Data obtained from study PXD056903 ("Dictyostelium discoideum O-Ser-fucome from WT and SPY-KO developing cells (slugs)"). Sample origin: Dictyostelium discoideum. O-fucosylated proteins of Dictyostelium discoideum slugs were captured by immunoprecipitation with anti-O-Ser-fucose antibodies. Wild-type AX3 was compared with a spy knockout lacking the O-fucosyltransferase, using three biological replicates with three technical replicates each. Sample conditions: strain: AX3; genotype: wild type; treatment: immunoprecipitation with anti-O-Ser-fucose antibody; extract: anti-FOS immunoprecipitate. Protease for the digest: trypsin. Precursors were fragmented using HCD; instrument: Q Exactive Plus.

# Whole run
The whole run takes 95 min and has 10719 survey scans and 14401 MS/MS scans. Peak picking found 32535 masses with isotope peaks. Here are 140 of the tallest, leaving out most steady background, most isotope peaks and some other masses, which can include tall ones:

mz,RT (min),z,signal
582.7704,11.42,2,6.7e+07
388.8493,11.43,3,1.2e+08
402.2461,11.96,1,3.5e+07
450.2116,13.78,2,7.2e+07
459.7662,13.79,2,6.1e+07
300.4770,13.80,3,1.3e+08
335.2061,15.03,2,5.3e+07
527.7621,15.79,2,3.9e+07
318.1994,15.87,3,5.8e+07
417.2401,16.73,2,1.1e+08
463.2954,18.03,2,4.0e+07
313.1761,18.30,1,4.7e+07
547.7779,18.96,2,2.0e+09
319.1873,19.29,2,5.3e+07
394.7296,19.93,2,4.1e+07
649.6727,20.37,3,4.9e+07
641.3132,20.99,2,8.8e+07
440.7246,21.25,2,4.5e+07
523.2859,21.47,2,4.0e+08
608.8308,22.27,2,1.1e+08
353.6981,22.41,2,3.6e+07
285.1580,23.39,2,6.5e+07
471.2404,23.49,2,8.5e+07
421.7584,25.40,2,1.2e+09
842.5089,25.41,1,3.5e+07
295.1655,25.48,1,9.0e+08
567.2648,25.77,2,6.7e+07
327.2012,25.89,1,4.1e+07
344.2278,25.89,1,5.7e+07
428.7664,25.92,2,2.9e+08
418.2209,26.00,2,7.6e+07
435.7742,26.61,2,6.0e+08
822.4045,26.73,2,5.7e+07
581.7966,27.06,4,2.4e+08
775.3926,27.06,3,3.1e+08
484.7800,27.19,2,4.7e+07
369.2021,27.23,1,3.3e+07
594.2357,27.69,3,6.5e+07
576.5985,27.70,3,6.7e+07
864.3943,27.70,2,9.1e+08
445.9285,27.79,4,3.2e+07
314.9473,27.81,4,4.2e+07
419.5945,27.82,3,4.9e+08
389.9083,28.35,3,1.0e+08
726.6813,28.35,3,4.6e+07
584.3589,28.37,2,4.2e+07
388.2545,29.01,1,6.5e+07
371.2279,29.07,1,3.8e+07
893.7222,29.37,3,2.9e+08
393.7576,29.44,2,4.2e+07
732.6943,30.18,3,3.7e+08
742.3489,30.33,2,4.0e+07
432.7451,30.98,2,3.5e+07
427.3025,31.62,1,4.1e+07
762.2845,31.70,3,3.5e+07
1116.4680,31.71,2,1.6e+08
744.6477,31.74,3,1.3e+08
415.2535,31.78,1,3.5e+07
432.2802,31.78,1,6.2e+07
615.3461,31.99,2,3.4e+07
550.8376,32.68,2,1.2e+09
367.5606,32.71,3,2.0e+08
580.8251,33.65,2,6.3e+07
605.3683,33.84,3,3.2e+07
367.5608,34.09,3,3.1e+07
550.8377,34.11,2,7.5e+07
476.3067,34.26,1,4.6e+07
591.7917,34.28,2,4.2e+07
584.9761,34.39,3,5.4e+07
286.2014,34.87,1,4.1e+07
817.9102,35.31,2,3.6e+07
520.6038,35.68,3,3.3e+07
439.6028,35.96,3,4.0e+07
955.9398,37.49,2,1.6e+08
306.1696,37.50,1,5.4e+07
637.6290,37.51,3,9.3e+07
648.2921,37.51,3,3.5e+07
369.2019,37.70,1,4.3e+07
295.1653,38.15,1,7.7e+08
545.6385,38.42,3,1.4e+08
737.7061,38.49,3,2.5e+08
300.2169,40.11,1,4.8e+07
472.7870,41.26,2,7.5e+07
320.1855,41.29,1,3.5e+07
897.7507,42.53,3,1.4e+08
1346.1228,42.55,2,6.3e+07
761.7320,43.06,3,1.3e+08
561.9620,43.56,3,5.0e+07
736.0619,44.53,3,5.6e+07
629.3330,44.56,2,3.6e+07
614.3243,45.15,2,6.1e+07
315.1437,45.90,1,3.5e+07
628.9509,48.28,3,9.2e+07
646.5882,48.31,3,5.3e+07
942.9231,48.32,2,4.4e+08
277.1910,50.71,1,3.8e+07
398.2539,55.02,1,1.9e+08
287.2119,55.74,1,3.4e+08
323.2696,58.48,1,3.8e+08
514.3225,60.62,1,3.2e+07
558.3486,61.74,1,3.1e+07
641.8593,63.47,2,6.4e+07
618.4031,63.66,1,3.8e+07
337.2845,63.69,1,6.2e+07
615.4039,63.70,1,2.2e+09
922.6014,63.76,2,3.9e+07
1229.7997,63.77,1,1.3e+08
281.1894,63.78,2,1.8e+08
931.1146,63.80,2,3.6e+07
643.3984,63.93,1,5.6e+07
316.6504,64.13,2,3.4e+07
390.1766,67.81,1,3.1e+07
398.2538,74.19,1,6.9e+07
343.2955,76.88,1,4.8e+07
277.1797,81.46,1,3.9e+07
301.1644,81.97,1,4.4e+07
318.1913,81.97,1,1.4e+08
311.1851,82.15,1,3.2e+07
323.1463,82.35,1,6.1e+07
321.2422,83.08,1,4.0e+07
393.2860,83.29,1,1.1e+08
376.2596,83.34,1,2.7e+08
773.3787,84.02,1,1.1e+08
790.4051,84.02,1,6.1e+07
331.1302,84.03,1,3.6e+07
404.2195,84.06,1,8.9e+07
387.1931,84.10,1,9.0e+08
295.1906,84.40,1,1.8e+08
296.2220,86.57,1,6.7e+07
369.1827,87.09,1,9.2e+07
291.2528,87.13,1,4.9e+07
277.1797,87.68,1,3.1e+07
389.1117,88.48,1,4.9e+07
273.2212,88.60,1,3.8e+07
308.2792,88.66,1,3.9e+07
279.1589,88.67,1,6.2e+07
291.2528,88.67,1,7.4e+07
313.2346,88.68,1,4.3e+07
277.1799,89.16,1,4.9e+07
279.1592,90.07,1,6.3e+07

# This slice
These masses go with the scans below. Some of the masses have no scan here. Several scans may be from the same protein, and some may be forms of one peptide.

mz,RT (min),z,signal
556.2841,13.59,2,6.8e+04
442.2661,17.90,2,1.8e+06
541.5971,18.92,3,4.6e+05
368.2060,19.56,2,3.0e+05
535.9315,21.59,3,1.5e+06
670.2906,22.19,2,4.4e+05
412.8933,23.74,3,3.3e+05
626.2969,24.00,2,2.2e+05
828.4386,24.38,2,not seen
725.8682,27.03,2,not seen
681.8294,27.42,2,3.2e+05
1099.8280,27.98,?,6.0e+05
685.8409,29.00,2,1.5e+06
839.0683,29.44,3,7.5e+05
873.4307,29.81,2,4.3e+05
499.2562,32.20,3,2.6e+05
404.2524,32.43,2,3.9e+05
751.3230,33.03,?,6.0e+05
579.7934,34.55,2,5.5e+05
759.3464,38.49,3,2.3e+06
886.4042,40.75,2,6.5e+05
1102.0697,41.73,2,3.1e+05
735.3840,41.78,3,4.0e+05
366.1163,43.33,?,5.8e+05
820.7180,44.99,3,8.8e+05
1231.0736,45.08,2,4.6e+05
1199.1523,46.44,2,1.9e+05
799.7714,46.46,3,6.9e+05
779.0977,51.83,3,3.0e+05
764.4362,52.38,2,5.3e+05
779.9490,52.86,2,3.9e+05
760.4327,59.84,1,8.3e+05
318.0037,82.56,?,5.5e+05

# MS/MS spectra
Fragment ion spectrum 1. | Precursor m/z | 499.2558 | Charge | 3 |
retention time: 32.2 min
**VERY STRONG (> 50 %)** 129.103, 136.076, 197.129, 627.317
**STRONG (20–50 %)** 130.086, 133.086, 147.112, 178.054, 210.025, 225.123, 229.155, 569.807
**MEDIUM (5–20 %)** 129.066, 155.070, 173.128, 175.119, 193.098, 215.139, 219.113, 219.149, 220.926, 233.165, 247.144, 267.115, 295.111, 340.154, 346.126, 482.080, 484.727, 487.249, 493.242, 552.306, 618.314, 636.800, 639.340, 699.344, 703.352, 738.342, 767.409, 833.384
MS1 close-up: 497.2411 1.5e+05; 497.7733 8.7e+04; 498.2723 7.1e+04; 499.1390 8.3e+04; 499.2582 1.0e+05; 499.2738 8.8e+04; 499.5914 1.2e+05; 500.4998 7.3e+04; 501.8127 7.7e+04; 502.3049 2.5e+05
Ranking:
1. EIDSEEIKELYK (0.90)
From: Uncharacterized protein (DDB_G0279039, Q54XC9)
Assigned peaks:
m/z 129.103: y1-H2O
m/z 130.086: y1-NH3
m/z 136.076: Y immonium
m/z 147.112: y1
m/z 215.139: a2
m/z 225.123: b2-H2O
m/z 340.154: b3-H2O
m/z 346.126: int. SEE
m/z 552.306: y4
m/z 569.807: y9++
m/z 618.314: y10-H2O++
m/z 627.317: y10++

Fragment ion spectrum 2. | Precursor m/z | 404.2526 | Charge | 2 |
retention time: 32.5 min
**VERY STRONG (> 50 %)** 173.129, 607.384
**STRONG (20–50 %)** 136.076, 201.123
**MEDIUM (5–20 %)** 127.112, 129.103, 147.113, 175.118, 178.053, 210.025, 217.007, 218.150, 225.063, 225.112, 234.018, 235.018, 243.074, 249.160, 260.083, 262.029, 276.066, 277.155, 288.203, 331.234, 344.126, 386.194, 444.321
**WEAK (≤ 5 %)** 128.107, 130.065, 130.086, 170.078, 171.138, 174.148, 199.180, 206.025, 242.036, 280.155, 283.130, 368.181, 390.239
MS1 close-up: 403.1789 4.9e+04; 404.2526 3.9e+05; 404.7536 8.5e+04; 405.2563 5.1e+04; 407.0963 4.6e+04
Ranking:
1. SLYLLAK (0.98)
From: Large ribosomal subunit protein uL29m (DDB_G0283823, Q54QH6)
Assigned peaks:
m/z 129.103: y1-H2O
m/z 130.086: y1-NH3
m/z 136.076: Y immonium
m/z 147.113: y1
m/z 173.129: a2
m/z 201.123: b2
m/z 218.150: y2
m/z 249.160: int. LY-CO
m/z 277.155: int. LY
m/z 331.234: y3
m/z 390.239: int. LYL
m/z 444.321: y4
m/z 607.384: y5

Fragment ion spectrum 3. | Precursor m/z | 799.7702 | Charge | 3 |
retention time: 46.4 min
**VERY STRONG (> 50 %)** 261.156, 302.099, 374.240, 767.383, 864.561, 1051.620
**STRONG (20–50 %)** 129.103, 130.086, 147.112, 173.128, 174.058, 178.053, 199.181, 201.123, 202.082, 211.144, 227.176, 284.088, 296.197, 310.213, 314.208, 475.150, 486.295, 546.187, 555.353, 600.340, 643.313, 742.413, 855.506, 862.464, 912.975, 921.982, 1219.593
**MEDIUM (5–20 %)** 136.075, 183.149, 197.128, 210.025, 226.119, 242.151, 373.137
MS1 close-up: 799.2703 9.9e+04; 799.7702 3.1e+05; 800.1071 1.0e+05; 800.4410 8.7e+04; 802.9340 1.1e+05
Ranking:
1. ILSIQPLVSNIDQNSNSSIINK (0.90)
From: Uncharacterized protein (DDB_G0279039, Q54XC9)
Assigned peaks:
m/z 129.103: y1-H2O
m/z 130.086: y1-NH3
m/z 147.112: y1
m/z 173.128: int. LS-CO
m/z 183.149: int. PL-CO
m/z 199.181: a2
m/z 201.123: int. LS
m/z 202.082: int. SN
m/z 211.144: int. PL
m/z 226.119: int. QP
m/z 227.176: b2
m/z 242.151: int. IQ
m/z 261.156: y2
m/z 296.197: b3-H2O
m/z 310.213: int. PLV
m/z 314.208: b3
m/z 374.240: y3
m/z 555.353: b5
m/z 767.383: y14++
m/z 862.464: y8
m/z 864.561: b8
m/z 912.975: y17-H2O++
m/z 921.982: y17++
m/z 1219.593: y11

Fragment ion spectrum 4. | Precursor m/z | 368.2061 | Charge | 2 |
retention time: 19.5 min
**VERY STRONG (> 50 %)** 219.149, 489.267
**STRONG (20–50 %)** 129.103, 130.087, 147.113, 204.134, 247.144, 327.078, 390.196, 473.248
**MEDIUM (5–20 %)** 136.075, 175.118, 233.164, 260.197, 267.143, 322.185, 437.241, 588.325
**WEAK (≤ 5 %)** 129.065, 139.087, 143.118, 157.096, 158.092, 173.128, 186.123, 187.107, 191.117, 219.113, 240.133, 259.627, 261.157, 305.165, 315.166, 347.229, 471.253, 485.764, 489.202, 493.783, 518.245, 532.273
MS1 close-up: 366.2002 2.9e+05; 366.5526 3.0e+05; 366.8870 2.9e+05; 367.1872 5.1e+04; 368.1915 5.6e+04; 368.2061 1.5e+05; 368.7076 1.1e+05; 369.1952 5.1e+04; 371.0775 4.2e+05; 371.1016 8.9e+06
Ranking:
1. FVVGEGK (0.90)
From: FK506-binding protein 5 (fkbp5, Q54G21)
Assigned peaks:
m/z 129.103: y1-H2O
m/z 130.087: y1-NH3
m/z 147.113: y1
m/z 157.096: int. VG
m/z 186.123: y2-H2O
m/z 187.107: y2-NH3
m/z 204.134: y2
m/z 219.149: a2
m/z 247.144: b2
m/z 315.166: y3-H2O
m/z 390.196: y4
m/z 471.253: y5-H2O
m/z 489.267: y5
m/z 532.273: b5

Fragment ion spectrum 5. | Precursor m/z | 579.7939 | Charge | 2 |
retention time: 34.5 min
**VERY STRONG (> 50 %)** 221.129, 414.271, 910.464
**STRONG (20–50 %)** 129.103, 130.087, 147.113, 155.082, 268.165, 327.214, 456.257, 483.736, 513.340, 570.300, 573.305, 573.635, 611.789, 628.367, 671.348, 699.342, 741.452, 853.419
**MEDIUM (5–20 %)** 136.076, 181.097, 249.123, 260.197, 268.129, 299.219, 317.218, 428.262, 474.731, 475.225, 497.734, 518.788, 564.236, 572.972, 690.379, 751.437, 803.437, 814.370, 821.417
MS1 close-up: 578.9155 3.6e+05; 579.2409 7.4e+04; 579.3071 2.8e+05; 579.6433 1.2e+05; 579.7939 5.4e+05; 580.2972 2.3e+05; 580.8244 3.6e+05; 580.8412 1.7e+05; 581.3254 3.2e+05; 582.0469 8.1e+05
Ranking:
1. TFGYDSLTVR (0.60)
From: Uncharacterized protein (DDB_G0279039, Q54XC9), if the peptide is right
Assigned peaks:
m/z 136.076: Y immonium
m/z 221.129: a2
m/z 249.123: b2
m/z 690.379: y6
m/z 910.464: y8

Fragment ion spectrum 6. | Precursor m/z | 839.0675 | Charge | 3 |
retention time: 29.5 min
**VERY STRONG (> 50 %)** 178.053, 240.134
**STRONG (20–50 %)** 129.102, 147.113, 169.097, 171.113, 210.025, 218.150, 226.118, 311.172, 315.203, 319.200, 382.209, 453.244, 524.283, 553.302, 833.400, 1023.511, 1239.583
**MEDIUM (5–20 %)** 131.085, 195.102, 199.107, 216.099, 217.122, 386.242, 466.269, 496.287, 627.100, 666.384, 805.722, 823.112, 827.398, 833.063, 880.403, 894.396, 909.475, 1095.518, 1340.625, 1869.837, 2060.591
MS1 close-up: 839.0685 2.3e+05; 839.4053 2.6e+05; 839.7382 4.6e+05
Ranking:
1. TPQSSQKPSSFTSENNELSFTAK (0.99)
From: Uncharacterized protein (DDB_G0279039, Q54XC9)
Assigned peaks:
m/z 129.102: y1-H2O
m/z 147.113: y1
m/z 171.113: a2
m/z 199.107: b2
m/z 218.150: y2
m/z 319.200: y3
m/z 466.269: y4
m/z 553.302: y5
m/z 666.384: y6
m/z 833.063: parent-H2O+++
m/z 833.400: parent-NH3+++
m/z 909.475: y8
m/z 1023.511: y9
m/z 1239.583: y11
m/z 1340.625: y12

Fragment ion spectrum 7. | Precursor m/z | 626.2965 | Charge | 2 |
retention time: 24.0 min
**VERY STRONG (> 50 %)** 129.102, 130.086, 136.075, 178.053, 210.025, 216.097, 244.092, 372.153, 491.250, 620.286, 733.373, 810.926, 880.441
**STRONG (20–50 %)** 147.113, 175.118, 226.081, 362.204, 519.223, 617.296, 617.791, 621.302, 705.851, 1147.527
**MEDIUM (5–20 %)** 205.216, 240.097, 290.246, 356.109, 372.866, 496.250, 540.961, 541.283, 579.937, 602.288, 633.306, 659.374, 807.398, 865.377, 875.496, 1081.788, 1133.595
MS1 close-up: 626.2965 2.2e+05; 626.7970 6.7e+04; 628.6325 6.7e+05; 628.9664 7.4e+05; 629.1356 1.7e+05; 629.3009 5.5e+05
Ranking:
1. NEQFLEENTK (0.99)
From: FK506-binding protein 5 (fkbp5, Q54G21)
Assigned peaks:
m/z 129.102: y1-H2O
m/z 130.086: y1-NH3
m/z 147.113: y1
m/z 216.097: a2
m/z 226.081: b2-H2O
m/z 244.092: b2
m/z 362.204: y3
m/z 372.153: b3
m/z 491.250: y4
m/z 519.223: b4
m/z 617.296: parent-H2O++
m/z 617.791: parent-NH3++
m/z 620.286: y5
m/z 733.373: y6
m/z 880.441: y7

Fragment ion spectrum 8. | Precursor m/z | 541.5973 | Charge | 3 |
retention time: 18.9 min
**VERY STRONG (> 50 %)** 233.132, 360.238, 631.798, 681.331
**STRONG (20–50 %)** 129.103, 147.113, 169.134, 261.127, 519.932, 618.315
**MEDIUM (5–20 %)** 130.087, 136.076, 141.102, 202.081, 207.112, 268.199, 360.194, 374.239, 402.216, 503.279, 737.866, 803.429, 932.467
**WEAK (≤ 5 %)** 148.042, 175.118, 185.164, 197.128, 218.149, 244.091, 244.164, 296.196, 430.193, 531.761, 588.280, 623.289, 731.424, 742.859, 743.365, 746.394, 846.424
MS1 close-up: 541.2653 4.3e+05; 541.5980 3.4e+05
Ranking:
1. M[Oxidation]LVSNEEGKDEGGIK via the M+1 peak (0.99)
From: Uncharacterized protein (DDB_G0267828, Q55G46)
Assigned peaks:
m/z 129.103: y1-H2O
m/z 130.087: y1-NH3
m/z 147.113: y1
m/z 197.128: b2-CH4SO
m/z 202.081: int. SN
m/z 233.132: a2
m/z 244.091: int. NE
m/z 261.127: b2
m/z 296.196: b3-CH4SO
m/z 360.194: b3
m/z 374.239: y4
m/z 402.216: y8++
m/z 430.193: int. VSNE
m/z 503.279: y5
m/z 519.932: parent-CH4SO+++
m/z 588.280: y11++
m/z 618.315: y6
m/z 623.289: y12-NH3++
m/z 631.798: y12++
m/z 681.331: y13++
m/z 737.866: y14++
m/z 746.394: y7
m/z 803.429: y8
m/z 932.467: y9

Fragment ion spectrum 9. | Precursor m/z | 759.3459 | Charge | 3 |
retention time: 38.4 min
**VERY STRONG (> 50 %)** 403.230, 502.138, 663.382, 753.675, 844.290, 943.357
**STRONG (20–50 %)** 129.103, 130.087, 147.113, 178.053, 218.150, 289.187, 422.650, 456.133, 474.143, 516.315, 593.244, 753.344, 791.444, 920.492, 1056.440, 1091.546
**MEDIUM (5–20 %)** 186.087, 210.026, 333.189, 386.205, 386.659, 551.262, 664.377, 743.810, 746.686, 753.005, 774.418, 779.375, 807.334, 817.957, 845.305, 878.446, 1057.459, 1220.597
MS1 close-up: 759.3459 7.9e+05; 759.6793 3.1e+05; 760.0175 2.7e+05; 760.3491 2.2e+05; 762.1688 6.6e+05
Ranking:
1. QQQQQEKEEEEVVEEEEK via the M+1 peak (0.45)
2. C[Carbamidomethyl]GC[Carbamidomethyl]DYGKILSSDVSEC[Carbamidomethyl]KVAK (0.15)
Different peptides fit this precursor.
From: FK506-binding protein 5 (fkbp5, Q54G21), if the peptide is right
Assigned peaks (first sequence):
m/z 129.103: y1-H2O
m/z 130.087: y1-NH3
m/z 147.113: y1
m/z 551.262: y9-H2O++
m/z 753.005: parent-H2O+++
m/z 753.344: y12++
m/z 1056.440: b17-NH3++

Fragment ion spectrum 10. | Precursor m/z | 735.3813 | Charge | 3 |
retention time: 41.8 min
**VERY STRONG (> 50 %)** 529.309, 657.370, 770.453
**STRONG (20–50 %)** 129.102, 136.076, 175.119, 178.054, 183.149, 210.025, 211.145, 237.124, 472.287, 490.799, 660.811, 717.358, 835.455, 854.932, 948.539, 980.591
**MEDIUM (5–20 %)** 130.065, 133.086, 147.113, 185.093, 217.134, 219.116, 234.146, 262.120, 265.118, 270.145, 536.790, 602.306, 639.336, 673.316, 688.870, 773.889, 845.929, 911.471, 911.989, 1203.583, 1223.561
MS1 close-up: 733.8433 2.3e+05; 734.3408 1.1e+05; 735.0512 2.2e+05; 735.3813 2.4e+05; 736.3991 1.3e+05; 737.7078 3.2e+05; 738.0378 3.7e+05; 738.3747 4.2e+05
Ranking:
1. LSSPSNSSTTFNPLLQGPISR via the M+1 peak (0.85)
From: Uncharacterized protein (DDB_G0279039, Q54XC9)
Assigned peaks:
m/z 175.119: y1
m/z 183.149: int. PL-CO
m/z 185.093: int. SP
m/z 211.145: int. PL
m/z 262.120: int. FN
m/z 270.145: b3-H2O
m/z 472.287: y4
m/z 490.799: y9++
m/z 529.309: y5
m/z 639.336: y18+++
m/z 657.370: y6
m/z 673.316: b7
m/z 770.453: y7
m/z 980.591: y9
m/z 1223.561: b12

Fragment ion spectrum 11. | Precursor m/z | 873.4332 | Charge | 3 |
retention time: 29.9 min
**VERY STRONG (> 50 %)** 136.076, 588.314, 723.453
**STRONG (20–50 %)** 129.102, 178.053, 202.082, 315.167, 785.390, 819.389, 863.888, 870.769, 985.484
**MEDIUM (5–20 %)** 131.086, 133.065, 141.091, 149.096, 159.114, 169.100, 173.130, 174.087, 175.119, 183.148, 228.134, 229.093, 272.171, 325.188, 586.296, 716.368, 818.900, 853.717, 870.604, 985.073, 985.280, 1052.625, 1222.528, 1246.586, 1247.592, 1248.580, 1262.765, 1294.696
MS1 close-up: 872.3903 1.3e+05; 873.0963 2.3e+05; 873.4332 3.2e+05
Ranking: no confident match

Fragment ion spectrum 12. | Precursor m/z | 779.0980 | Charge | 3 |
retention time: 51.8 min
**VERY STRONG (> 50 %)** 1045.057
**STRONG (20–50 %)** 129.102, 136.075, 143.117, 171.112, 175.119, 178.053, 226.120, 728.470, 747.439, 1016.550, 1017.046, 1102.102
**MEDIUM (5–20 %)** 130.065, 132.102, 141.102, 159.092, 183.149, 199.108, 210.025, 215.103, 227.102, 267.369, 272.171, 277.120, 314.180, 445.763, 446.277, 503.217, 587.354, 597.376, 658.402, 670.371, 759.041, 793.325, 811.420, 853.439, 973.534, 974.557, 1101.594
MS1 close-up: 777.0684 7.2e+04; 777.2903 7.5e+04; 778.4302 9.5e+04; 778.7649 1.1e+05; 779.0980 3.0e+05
Ranking: none found

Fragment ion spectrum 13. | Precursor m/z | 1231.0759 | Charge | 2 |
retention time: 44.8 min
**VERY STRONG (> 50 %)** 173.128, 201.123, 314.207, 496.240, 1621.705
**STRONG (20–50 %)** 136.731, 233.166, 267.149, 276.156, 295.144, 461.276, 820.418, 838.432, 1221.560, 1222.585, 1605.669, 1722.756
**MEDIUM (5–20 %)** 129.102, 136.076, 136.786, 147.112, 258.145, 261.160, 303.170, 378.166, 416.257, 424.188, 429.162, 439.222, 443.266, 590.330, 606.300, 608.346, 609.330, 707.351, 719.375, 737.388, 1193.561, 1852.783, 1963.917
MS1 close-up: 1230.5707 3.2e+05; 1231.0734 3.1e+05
Ranking:
1. SIIFFETPTDDQNNNNIGYEK via the M+2 peak (0.99)
From: Uncharacterized protein (DDB_G0267828, Q55G46)
Assigned peaks:
m/z 129.102: y1-H2O
m/z 136.076: Y immonium
m/z 147.112: y1
m/z 173.128: a2
m/z 201.123: b2
m/z 233.166: int. IF-CO
m/z 258.145: y2-H2O
m/z 261.160: int. IF
m/z 267.149: int. FF-CO
m/z 276.156: y2
m/z 295.144: int. FF
m/z 314.207: b3
m/z 378.166: int. FET
m/z 424.188: int. FFE
m/z 429.162: int. PTDD
m/z 439.222: y3
m/z 443.266: b4-H2O
m/z 461.276: b4
m/z 496.240: y4
m/z 590.330: b5-H2O
m/z 608.346: b5
m/z 609.330: y5
m/z 719.375: b6-H2O
m/z 737.388: b6
m/z 820.418: b7-H2O
m/z 838.432: b7
m/z 1193.561: y10
m/z 1221.560: parent-NH3++
m/z 1621.705: y14
m/z 1722.756: y15
m/z 1963.917: b17

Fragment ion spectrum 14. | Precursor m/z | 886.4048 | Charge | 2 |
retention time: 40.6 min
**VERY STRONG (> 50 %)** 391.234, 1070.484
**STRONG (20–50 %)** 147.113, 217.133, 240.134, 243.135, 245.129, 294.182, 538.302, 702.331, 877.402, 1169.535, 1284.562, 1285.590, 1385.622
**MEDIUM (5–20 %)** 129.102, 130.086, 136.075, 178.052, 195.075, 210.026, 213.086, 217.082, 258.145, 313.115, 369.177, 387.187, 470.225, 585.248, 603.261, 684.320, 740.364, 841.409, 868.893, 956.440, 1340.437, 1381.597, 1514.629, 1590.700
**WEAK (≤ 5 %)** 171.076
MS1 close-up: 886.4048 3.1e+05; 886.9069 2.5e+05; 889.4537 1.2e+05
Ranking:
1. GSLETDVNDTSDFPFK (0.99)
From: FHA domain-containing protein (DDB_G0280119, Q54VV1)
Assigned peaks:
m/z 129.102: y1-H2O
m/z 130.086: y1-NH3
m/z 147.113: y1
m/z 217.082: int. TD
m/z 217.133: int. FP-CO
m/z 240.134: b3-H2O
m/z 243.135: int. LE
m/z 245.129: int. FP
m/z 258.145: b3
m/z 294.182: y2
m/z 369.177: b4-H2O
m/z 387.187: b4
m/z 391.234: y3
m/z 470.225: b5-H2O
m/z 538.302: y4
m/z 585.248: b6-H2O
m/z 603.261: b6
m/z 684.320: b7-H2O
m/z 702.331: b7
m/z 740.364: y6
m/z 841.409: y7
m/z 877.402: parent-H2O++
m/z 956.440: y8
m/z 1070.484: y9
m/z 1385.622: y12

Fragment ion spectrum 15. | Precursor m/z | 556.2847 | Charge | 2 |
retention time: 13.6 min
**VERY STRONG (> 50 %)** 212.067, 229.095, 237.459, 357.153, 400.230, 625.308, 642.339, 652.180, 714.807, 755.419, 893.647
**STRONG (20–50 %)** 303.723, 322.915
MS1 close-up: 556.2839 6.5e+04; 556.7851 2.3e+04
Ranking:
1. NNQLQNPQR (0.99)
From: Large ribosomal subunit protein uL29m (DDB_G0283823, Q54QH6)
Assigned peaks:
m/z 212.067: b2-NH3
m/z 229.095: b2
m/z 357.153: b3
m/z 400.230: y3
m/z 625.308: y5-NH3
m/z 642.339: y5
m/z 755.419: y6

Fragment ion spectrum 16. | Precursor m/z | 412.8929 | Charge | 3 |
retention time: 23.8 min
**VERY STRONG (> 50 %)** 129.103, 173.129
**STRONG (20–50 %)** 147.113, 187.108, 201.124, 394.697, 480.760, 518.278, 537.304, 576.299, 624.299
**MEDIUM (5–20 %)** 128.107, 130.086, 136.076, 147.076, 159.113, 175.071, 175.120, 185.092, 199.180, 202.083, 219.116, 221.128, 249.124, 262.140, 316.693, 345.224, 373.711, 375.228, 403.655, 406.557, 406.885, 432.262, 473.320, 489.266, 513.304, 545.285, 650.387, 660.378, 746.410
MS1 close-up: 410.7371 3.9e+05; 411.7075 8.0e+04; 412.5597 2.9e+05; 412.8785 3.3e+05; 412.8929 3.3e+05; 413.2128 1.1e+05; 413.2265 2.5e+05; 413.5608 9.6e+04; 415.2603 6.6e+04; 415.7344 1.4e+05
Ranking:
1. SIKPSFSNIDK via the M+1 peak (0.99)
From: Uncharacterized protein (DDB_G0279039, Q54XC9)
Assigned peaks:
m/z 129.103: y1-H2O
m/z 130.086: y1-NH3
m/z 147.113: y1
m/z 173.129: a2
m/z 185.092: int. PS
m/z 201.124: b2
m/z 202.083: int. SN
m/z 262.140: y2
m/z 375.228: y3
m/z 406.557: parent-H2O+++
m/z 406.885: parent-NH3+++
m/z 489.266: y4
m/z 513.304: b5
m/z 518.278: y9++
m/z 545.285: b10++
m/z 576.299: y5
m/z 660.378: b6

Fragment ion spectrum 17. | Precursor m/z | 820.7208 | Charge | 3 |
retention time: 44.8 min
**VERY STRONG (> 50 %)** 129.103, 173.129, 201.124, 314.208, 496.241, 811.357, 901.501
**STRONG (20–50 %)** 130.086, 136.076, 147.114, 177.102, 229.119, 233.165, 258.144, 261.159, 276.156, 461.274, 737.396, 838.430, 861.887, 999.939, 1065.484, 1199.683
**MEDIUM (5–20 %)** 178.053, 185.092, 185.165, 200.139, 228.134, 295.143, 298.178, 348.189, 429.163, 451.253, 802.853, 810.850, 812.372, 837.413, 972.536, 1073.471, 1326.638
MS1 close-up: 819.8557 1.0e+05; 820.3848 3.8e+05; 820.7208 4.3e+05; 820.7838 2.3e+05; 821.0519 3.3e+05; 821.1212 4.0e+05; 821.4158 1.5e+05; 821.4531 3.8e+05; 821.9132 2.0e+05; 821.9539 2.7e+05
Ranking:
1. SIIFFETPTDDQNNNNIGYEK via the M+1 peak (0.99)
From: Uncharacterized protein (DDB_G0267828, Q55G46)
Assigned peaks:
m/z 129.103: y1-H2O
m/z 130.086: y1-NH3
m/z 136.076: Y immonium
m/z 147.114: y1
m/z 173.129: a2
m/z 200.139: int. NI-CO
m/z 201.124: b2
m/z 228.134: int. NI
m/z 233.165: int. IF-CO
m/z 258.144: y2-H2O
m/z 261.159: int. IF
m/z 276.156: y2
m/z 295.143: int. FF
m/z 314.208: b3
m/z 429.163: int. PTDD
m/z 461.274: b4
m/z 496.241: y4
m/z 737.396: b6
m/z 802.853: y14-NH3++
m/z 811.357: y14++
m/z 837.413: y7
m/z 838.430: b7
m/z 861.887: y15++
m/z 999.939: y17++
m/z 1065.484: y9
m/z 1073.471: y18++

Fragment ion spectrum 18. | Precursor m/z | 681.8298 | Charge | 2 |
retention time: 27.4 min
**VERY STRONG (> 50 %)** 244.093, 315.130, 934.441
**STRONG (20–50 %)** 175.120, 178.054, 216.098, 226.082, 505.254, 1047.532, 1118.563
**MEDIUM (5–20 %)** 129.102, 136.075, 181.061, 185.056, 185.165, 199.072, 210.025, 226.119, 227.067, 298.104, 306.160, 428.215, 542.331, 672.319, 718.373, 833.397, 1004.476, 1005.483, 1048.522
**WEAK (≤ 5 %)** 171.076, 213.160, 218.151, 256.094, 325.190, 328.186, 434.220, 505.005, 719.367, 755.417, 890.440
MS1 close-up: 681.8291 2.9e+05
Ranking:
1. NEAITDNVAQMR via the M+1 peak (0.99)
From: FK506-binding protein 5 (fkbp5, Q54G21)
Assigned peaks:
m/z 175.120: y1
m/z 216.098: a2
m/z 226.082: b2-H2O
m/z 227.067: b2-NH3
m/z 244.093: b2
m/z 298.104: b3-NH3
m/z 306.160: y2
m/z 315.130: b3
m/z 428.215: b4
m/z 434.220: y3
m/z 505.254: y4
m/z 672.319: parent-H2O++
m/z 718.373: y6
m/z 833.397: y7
m/z 934.441: y8
m/z 1047.532: y9
m/z 1118.563: y10

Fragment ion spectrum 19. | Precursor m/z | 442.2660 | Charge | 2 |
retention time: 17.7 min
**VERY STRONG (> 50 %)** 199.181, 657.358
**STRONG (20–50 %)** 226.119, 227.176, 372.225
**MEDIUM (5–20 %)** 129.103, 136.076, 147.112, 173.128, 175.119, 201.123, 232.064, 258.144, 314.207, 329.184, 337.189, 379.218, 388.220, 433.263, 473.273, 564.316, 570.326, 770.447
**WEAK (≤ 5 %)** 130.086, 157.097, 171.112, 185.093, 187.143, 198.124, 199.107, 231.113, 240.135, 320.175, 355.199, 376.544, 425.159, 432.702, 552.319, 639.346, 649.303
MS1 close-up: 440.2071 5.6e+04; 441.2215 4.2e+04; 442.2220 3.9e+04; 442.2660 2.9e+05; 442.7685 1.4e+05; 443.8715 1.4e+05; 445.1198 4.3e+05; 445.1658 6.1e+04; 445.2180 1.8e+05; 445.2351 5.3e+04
Ranking:
1. IISPTPQK (0.99)
From: FHA domain-containing protein (DDB_G0280119, Q54VV1)
Assigned peaks:
m/z 129.103: y1-H2O
m/z 130.086: y1-NH3
m/z 147.112: y1
m/z 157.097: int. SP-CO
m/z 171.112: int. PT-CO
m/z 173.128: int. IS-CO
m/z 185.093: int. SP
m/z 198.124: int. PQ-CO
m/z 199.107: int. PT
m/z 199.181: a2
m/z 201.123: int. IS
m/z 226.119: int. PQ
m/z 227.176: b2
m/z 258.144: y2-NH3
m/z 314.207: b3
m/z 320.175: y6-H2O++
m/z 329.184: y6++
m/z 355.199: y3-NH3
m/z 372.225: y3
m/z 433.263: parent-H2O++
m/z 473.273: y4
m/z 552.319: y5-H2O
m/z 570.326: y5
m/z 639.346: y6-H2O
m/z 657.358: y6
m/z 770.447: y7

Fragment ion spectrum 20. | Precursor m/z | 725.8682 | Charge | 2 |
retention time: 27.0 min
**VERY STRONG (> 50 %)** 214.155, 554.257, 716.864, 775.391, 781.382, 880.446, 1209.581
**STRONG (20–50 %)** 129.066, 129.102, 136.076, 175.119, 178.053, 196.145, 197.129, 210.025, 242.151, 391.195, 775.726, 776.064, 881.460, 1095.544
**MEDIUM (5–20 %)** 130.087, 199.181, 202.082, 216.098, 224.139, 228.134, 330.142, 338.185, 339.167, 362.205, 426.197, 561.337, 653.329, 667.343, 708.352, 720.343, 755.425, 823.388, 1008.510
Ranking:
1. QINSQVNIYSER (0.99)
From: Uncharacterized protein (DDB_G0279039, Q54XC9)
Assigned peaks:
m/z 136.076: Y immonium
m/z 175.119: y1
m/z 202.082: int. NS
m/z 214.155: a2
m/z 216.098: int. SQ
m/z 224.139: b2-H2O
m/z 228.134: int. IN
m/z 242.151: b2
m/z 330.142: int. NSQ
m/z 338.185: b3-H2O
m/z 339.167: b3-NH3
m/z 391.195: y3
m/z 426.197: b4-NH3
m/z 554.257: y4
m/z 653.329: b6-NH3
m/z 667.343: y5
m/z 716.864: parent-H2O++
m/z 781.382: y6
m/z 880.446: y7
m/z 1008.510: y8
m/z 1095.544: y9
m/z 1209.581: y10

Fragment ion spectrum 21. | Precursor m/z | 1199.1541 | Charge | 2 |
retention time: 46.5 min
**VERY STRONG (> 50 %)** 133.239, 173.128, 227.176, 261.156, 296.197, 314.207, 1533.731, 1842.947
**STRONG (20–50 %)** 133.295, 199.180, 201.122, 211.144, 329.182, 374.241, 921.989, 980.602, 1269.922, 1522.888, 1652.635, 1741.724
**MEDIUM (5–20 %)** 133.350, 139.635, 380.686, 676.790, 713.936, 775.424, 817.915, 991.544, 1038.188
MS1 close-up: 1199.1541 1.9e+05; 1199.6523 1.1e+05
The same neutral mass as scan 3, in a different charge state and at about the same time. The peaks in common include that scan's b2, b3, y2, y3 and y17++.
Ranking:
1. ILSIQPLVSNIDQNSNSSIINK (0.90)
From: Uncharacterized protein (DDB_G0279039, Q54XC9)
Assigned peaks:
m/z 173.128: int. LS-CO
m/z 199.180: a2
m/z 201.122: int. LS
m/z 211.144: int. PL
m/z 227.176: b2
m/z 261.156: y2
m/z 296.197: b3-H2O
m/z 314.207: b3
m/z 329.182: int. SIQ
m/z 374.241: y3
m/z 775.424: y7
m/z 921.989: y17++
m/z 1533.731: y14
m/z 1842.947: y17

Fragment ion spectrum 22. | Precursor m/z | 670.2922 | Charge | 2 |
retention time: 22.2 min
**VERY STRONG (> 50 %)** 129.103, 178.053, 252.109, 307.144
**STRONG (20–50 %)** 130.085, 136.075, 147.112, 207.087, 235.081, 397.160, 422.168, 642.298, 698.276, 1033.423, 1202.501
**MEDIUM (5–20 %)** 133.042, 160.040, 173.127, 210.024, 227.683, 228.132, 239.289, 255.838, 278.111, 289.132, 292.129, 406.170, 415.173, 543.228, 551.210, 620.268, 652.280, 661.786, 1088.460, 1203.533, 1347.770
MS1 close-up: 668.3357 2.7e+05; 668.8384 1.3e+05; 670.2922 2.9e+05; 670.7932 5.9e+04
Ranking:
1. HNYQVFEDC[Carbamidomethyl]K (0.99)
From: Uncharacterized protein (DDB_G0267828, Q55G46)
Assigned peaks:
m/z 129.103: y1-H2O
m/z 130.085: y1-NH3
m/z 133.042: C(cam) immonium
m/z 136.075: Y immonium
m/z 147.112: y1
m/z 228.132: int. QV
m/z 235.081: b2-NH3
m/z 252.109: b2
m/z 278.111: int. NY
m/z 289.132: y2-H2O
m/z 292.129: int. YQ
m/z 307.144: y2
m/z 397.160: b3-H2O
m/z 406.170: int. NYQ
m/z 415.173: b3
m/z 422.168: y3
m/z 543.228: b4
m/z 551.210: y4
m/z 642.298: b5
m/z 661.786: parent-NH3++
m/z 698.276: y5
m/z 1033.423: b8
m/z 1088.460: y8
m/z 1202.501: y9

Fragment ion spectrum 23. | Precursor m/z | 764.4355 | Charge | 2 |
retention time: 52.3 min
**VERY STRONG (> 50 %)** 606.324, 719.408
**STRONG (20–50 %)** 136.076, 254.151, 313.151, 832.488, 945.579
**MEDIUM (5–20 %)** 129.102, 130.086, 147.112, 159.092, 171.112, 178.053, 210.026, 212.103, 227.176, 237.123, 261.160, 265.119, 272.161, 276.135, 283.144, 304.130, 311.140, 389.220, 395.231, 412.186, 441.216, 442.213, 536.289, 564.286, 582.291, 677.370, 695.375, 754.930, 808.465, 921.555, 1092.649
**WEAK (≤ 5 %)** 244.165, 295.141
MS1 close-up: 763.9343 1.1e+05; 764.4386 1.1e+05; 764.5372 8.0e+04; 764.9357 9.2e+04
Ranking:
1. IGTYFLILPNTFK via the M+1 peak (0.99)
From: Uncharacterized protein (DDB_G0279039, Q54XC9)
Assigned peaks:
m/z 129.102: y1-H2O
m/z 130.086: y1-NH3
m/z 136.076: Y immonium
m/z 147.112: y1
m/z 171.112: b2
m/z 212.103: int. PN
m/z 227.176: int. LI
m/z 237.123: int. TY-CO
m/z 244.165: a3
m/z 254.151: b3-H2O
m/z 261.160: int. FL
m/z 265.119: int. TY
m/z 272.161: b3
m/z 283.144: int. YF-CO
m/z 295.141: int. PNT-H2O
m/z 311.140: int. YF
m/z 313.151: int. PNT
m/z 395.231: y3
m/z 412.186: int. TYF
m/z 564.286: b5-H2O
m/z 582.291: b5
m/z 606.324: y5
m/z 677.370: b6-H2O
m/z 695.375: b6
m/z 719.408: y6
m/z 754.930: parent-H2O++
m/z 808.465: b7
m/z 832.488: y7
m/z 921.555: b8
m/z 945.579: y8
m/z 1092.649: y9

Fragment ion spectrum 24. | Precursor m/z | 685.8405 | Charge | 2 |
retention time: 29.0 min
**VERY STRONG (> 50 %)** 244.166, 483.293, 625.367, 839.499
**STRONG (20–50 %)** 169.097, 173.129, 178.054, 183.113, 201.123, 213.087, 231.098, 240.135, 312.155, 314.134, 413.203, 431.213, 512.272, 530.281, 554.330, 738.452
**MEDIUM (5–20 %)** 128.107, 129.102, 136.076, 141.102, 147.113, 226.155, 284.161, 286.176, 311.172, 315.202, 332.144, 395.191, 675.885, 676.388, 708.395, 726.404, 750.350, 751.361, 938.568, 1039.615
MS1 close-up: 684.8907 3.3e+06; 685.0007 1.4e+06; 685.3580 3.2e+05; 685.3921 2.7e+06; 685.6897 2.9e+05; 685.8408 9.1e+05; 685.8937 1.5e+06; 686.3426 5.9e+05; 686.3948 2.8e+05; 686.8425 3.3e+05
Ranking:
1. [Acetyl]-MNQEQLTHISK (0.55)
From: FHA domain-containing protein (DDB_G0280119, Q54VV1), if the peptide is right
Assigned peaks:
m/z 129.102: y1-H2O
m/z 147.113: y1
m/z 284.161: y5-H2O++
Probable co-eluting peptide: VTETVTIAAPAAPK, 2+, precursor 684.89. Ions: b2 201.123, y2 244.166, y3 315.202, b4 431.213, y5 483.293, b5 530.281, y6 554.330, y7 625.367, y8 738.452, y9 839.499, y10 938.568, y11 1039.615

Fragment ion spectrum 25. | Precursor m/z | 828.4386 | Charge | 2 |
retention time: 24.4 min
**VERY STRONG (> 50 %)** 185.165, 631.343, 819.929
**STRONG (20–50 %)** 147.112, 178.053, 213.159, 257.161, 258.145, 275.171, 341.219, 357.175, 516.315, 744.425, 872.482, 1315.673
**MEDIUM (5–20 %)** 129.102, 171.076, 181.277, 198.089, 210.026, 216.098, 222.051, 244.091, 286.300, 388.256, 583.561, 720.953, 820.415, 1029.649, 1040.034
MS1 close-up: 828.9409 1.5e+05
Ranking:
1. LVQSNNQQIDQLQK (0.99)
From: FK506-binding protein 5 (fkbp5, Q54G21)
Assigned peaks:
m/z 129.102: y1-H2O
m/z 147.112: y1
m/z 185.165: a2
m/z 198.089: int. QS-H2O
m/z 213.159: b2
m/z 216.098: int. QS
m/z 244.091: int. DQ
m/z 257.161: y2-H2O
m/z 258.145: y2-NH3
m/z 275.171: y2
m/z 341.219: b3
m/z 357.175: int. QID
m/z 388.256: y3
m/z 516.315: y4
m/z 631.343: y5
m/z 744.425: y6
m/z 819.929: parent-NH3++
m/z 872.482: y7
m/z 1315.673: y11

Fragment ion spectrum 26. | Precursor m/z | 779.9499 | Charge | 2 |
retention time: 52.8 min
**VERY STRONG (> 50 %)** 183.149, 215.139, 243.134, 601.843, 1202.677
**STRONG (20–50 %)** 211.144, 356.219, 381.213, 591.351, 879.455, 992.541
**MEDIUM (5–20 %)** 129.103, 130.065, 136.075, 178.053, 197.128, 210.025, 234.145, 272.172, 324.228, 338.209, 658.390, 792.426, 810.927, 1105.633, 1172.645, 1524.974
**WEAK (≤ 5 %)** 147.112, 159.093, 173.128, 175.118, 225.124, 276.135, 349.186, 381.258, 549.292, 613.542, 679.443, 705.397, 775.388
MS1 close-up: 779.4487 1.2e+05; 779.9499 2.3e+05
Ranking:
1. EIIPLLSSNPLFSK via the M+1 peak (0.99)
From: Uncharacterized protein (DDB_G0279039, Q54XC9)
Assigned peaks:
m/z 129.103: y1-H2O
m/z 147.112: y1
m/z 183.149: int. IP-CO
m/z 211.144: int. IP
m/z 215.139: a2
m/z 225.124: b2-H2O
m/z 234.145: y2
m/z 243.134: b2
m/z 324.228: int. IIP
m/z 338.209: b3-H2O
m/z 356.219: b3
m/z 381.213: y3
m/z 591.351: y5
m/z 601.843: y11++
m/z 658.390: y12++
m/z 679.443: b6
m/z 705.397: y6
m/z 792.426: y7
m/z 879.455: y8
m/z 992.541: y9
m/z 1105.633: y10
m/z 1202.677: y11

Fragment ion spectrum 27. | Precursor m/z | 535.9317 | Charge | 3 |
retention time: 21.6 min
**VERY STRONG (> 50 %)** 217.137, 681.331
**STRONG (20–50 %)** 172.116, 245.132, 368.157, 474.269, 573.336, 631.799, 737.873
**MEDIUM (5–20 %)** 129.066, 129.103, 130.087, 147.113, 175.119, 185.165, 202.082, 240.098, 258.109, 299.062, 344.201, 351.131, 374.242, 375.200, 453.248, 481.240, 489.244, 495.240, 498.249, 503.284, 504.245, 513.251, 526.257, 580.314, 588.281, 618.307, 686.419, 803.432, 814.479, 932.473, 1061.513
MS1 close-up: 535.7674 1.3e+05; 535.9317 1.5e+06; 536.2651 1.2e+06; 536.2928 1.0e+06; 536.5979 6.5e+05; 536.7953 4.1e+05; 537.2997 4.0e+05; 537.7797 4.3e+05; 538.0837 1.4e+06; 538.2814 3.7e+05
Ranking:
1. MLVSNEEGKDEGGIK (0.99)
From: Uncharacterized protein (DDB_G0267828, Q55G46)
Assigned peaks:
m/z 129.103: y1-H2O
m/z 130.087: y1-NH3
m/z 147.113: y1
m/z 202.082: int. SN
m/z 217.137: a2
m/z 245.132: b2
m/z 344.201: b3
m/z 374.242: y4
m/z 503.284: y5
m/z 588.281: y11++
m/z 618.307: y6
m/z 631.799: y12++
m/z 681.331: y13++
m/z 737.873: y14++
m/z 803.432: y8
m/z 932.473: y9
m/z 1061.513: y10

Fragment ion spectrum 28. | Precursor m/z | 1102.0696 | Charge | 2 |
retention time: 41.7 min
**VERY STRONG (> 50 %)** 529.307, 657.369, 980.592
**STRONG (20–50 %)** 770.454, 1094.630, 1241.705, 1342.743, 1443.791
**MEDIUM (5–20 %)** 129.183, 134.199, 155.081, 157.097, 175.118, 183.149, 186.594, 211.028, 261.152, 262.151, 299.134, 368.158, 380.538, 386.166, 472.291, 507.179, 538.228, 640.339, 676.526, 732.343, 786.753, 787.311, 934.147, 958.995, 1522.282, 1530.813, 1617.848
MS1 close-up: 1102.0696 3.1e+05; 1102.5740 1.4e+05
Ranking:
1. LSSPSNSSTTFNPLLQGPISR (0.99)
From: Uncharacterized protein (DDB_G0279039, Q54XC9)
Assigned peaks:
m/z 155.081: int. GP
m/z 175.118: y1
m/z 262.151: y2
m/z 299.134: int. PSN
m/z 386.166: int. SPSN
m/z 472.291: y4
m/z 529.307: y5
m/z 640.339: y6-NH3
m/z 657.369: y6
m/z 770.454: y7
m/z 980.592: y9
m/z 1094.630: y10
m/z 1241.705: y11
m/z 1342.743: y12
m/z 1443.791: y13
m/z 1530.813: y14
m/z 1617.848: y15

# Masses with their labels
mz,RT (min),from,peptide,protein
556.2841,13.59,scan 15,NNQLQNPQR,Large ribosomal subunit protein uL29m (Q54QH6)
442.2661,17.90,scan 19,IISPTPQK,FHA domain-containing protein (Q54VV1)
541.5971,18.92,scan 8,M[Oxidation]LVSNEEGKDEGGIK via the M+1 peak,Uncharacterized protein (Q55G46)
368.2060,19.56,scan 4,FVVGEGK,fkbp5
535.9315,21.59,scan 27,MLVSNEEGKDEGGIK,Uncharacterized protein (Q55G46)
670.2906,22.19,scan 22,HNYQVFEDC[Carbamidomethyl]K,Uncharacterized protein (Q55G46)
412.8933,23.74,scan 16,SIKPSFSNIDK via the M+1 peak,Uncharacterized protein (Q54XC9)
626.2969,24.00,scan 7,NEQFLEENTK,fkbp5
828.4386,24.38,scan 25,LVQSNNQQIDQLQK,fkbp5
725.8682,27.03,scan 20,QINSQVNIYSER,Uncharacterized protein (Q54XC9)
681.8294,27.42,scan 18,NEAITDNVAQMR via the M+1 peak,fkbp5
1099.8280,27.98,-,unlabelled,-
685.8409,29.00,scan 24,[Acetyl]-MNQEQLTHISK (uncertain),"FHA domain-containing protein (Q54VV1), if the peptide is right"
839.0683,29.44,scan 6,TPQSSQKPSSFTSENNELSFTAK,Uncharacterized protein (Q54XC9)
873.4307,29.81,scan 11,unlabelled,-
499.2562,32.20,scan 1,EIDSEEIKELYK,Uncharacterized protein (Q54XC9)
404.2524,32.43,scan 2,SLYLLAK,Large ribosomal subunit protein uL29m (Q54QH6)
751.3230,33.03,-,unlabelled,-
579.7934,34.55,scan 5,TFGYDSLTVR (uncertain),"Uncharacterized protein (Q54XC9), if the peptide is right"
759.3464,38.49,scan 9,QQQQQEKEEEEVVEEEEK via the M+1 peak (only a guess),"fkbp5, if the peptide is right"
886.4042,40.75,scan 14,GSLETDVNDTSDFPFK,FHA domain-containing protein (Q54VV1)
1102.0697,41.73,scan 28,LSSPSNSSTTFNPLLQGPISR,Uncharacterized protein (Q54XC9)
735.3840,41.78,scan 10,LSSPSNSSTTFNPLLQGPISR via the M+1 peak,Uncharacterized protein (Q54XC9)
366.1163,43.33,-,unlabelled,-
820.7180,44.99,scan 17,SIIFFETPTDDQNNNNIGYEK via the M+1 peak,Uncharacterized protein (Q55G46)
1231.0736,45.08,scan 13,SIIFFETPTDDQNNNNIGYEK via the M+2 peak,Uncharacterized protein (Q55G46)
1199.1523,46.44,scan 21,ILSIQPLVSNIDQNSNSSIINK,Uncharacterized protein (Q54XC9)
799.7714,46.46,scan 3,ILSIQPLVSNIDQNSNSSIINK,Uncharacterized protein (Q54XC9)
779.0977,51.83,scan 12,unlabelled,-
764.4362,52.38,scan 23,IGTYFLILPNTFK via the M+1 peak,Uncharacterized protein (Q54XC9)
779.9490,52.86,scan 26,EIIPLLSSNPLFSK via the M+1 peak,Uncharacterized protein (Q54XC9)
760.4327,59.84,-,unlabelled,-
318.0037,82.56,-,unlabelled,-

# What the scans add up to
- Scans 1, 3, 6, 10, 16, 20, 21, 23, 26 and 28: 8 peptides of Uncharacterized protein (DDB_G0279039, Q54XC9). These scans cover residues 5-41, 345-365, 381-402, 529-539, 681-693, 839-850 and 871-882 of its 961 residues. Scan 5 may belong here too.
- Scans 2 and 15: 2 peptides of Large ribosomal subunit protein uL29m (DDB_G0283823, Q54QH6). These scans cover residues 101-109 and 133-139 of its 199 residues.
- Scans 4, 7, 18 and 25: 4 peptides of FK506-binding protein 5 (fkbp5, Q54G21). These scans cover residues 211-217, 646-655, 661-672 and 876-889 of its 1622 residues. Scan 9 may belong here too.
- Scans 8, 13, 17, 22 and 27: 3 peptides of Uncharacterized protein (DDB_G0267828, Q55G46). These scans cover residues 723-737, 770-779 and 782-802 of its 827 residues.
- Scans 14 and 19: 2 peptides of FHA domain-containing protein (DDB_G0280119, Q54VV1). These scans cover residues 62-77 and 84-91 of its 1201 residues. Scan 24 may belong here too.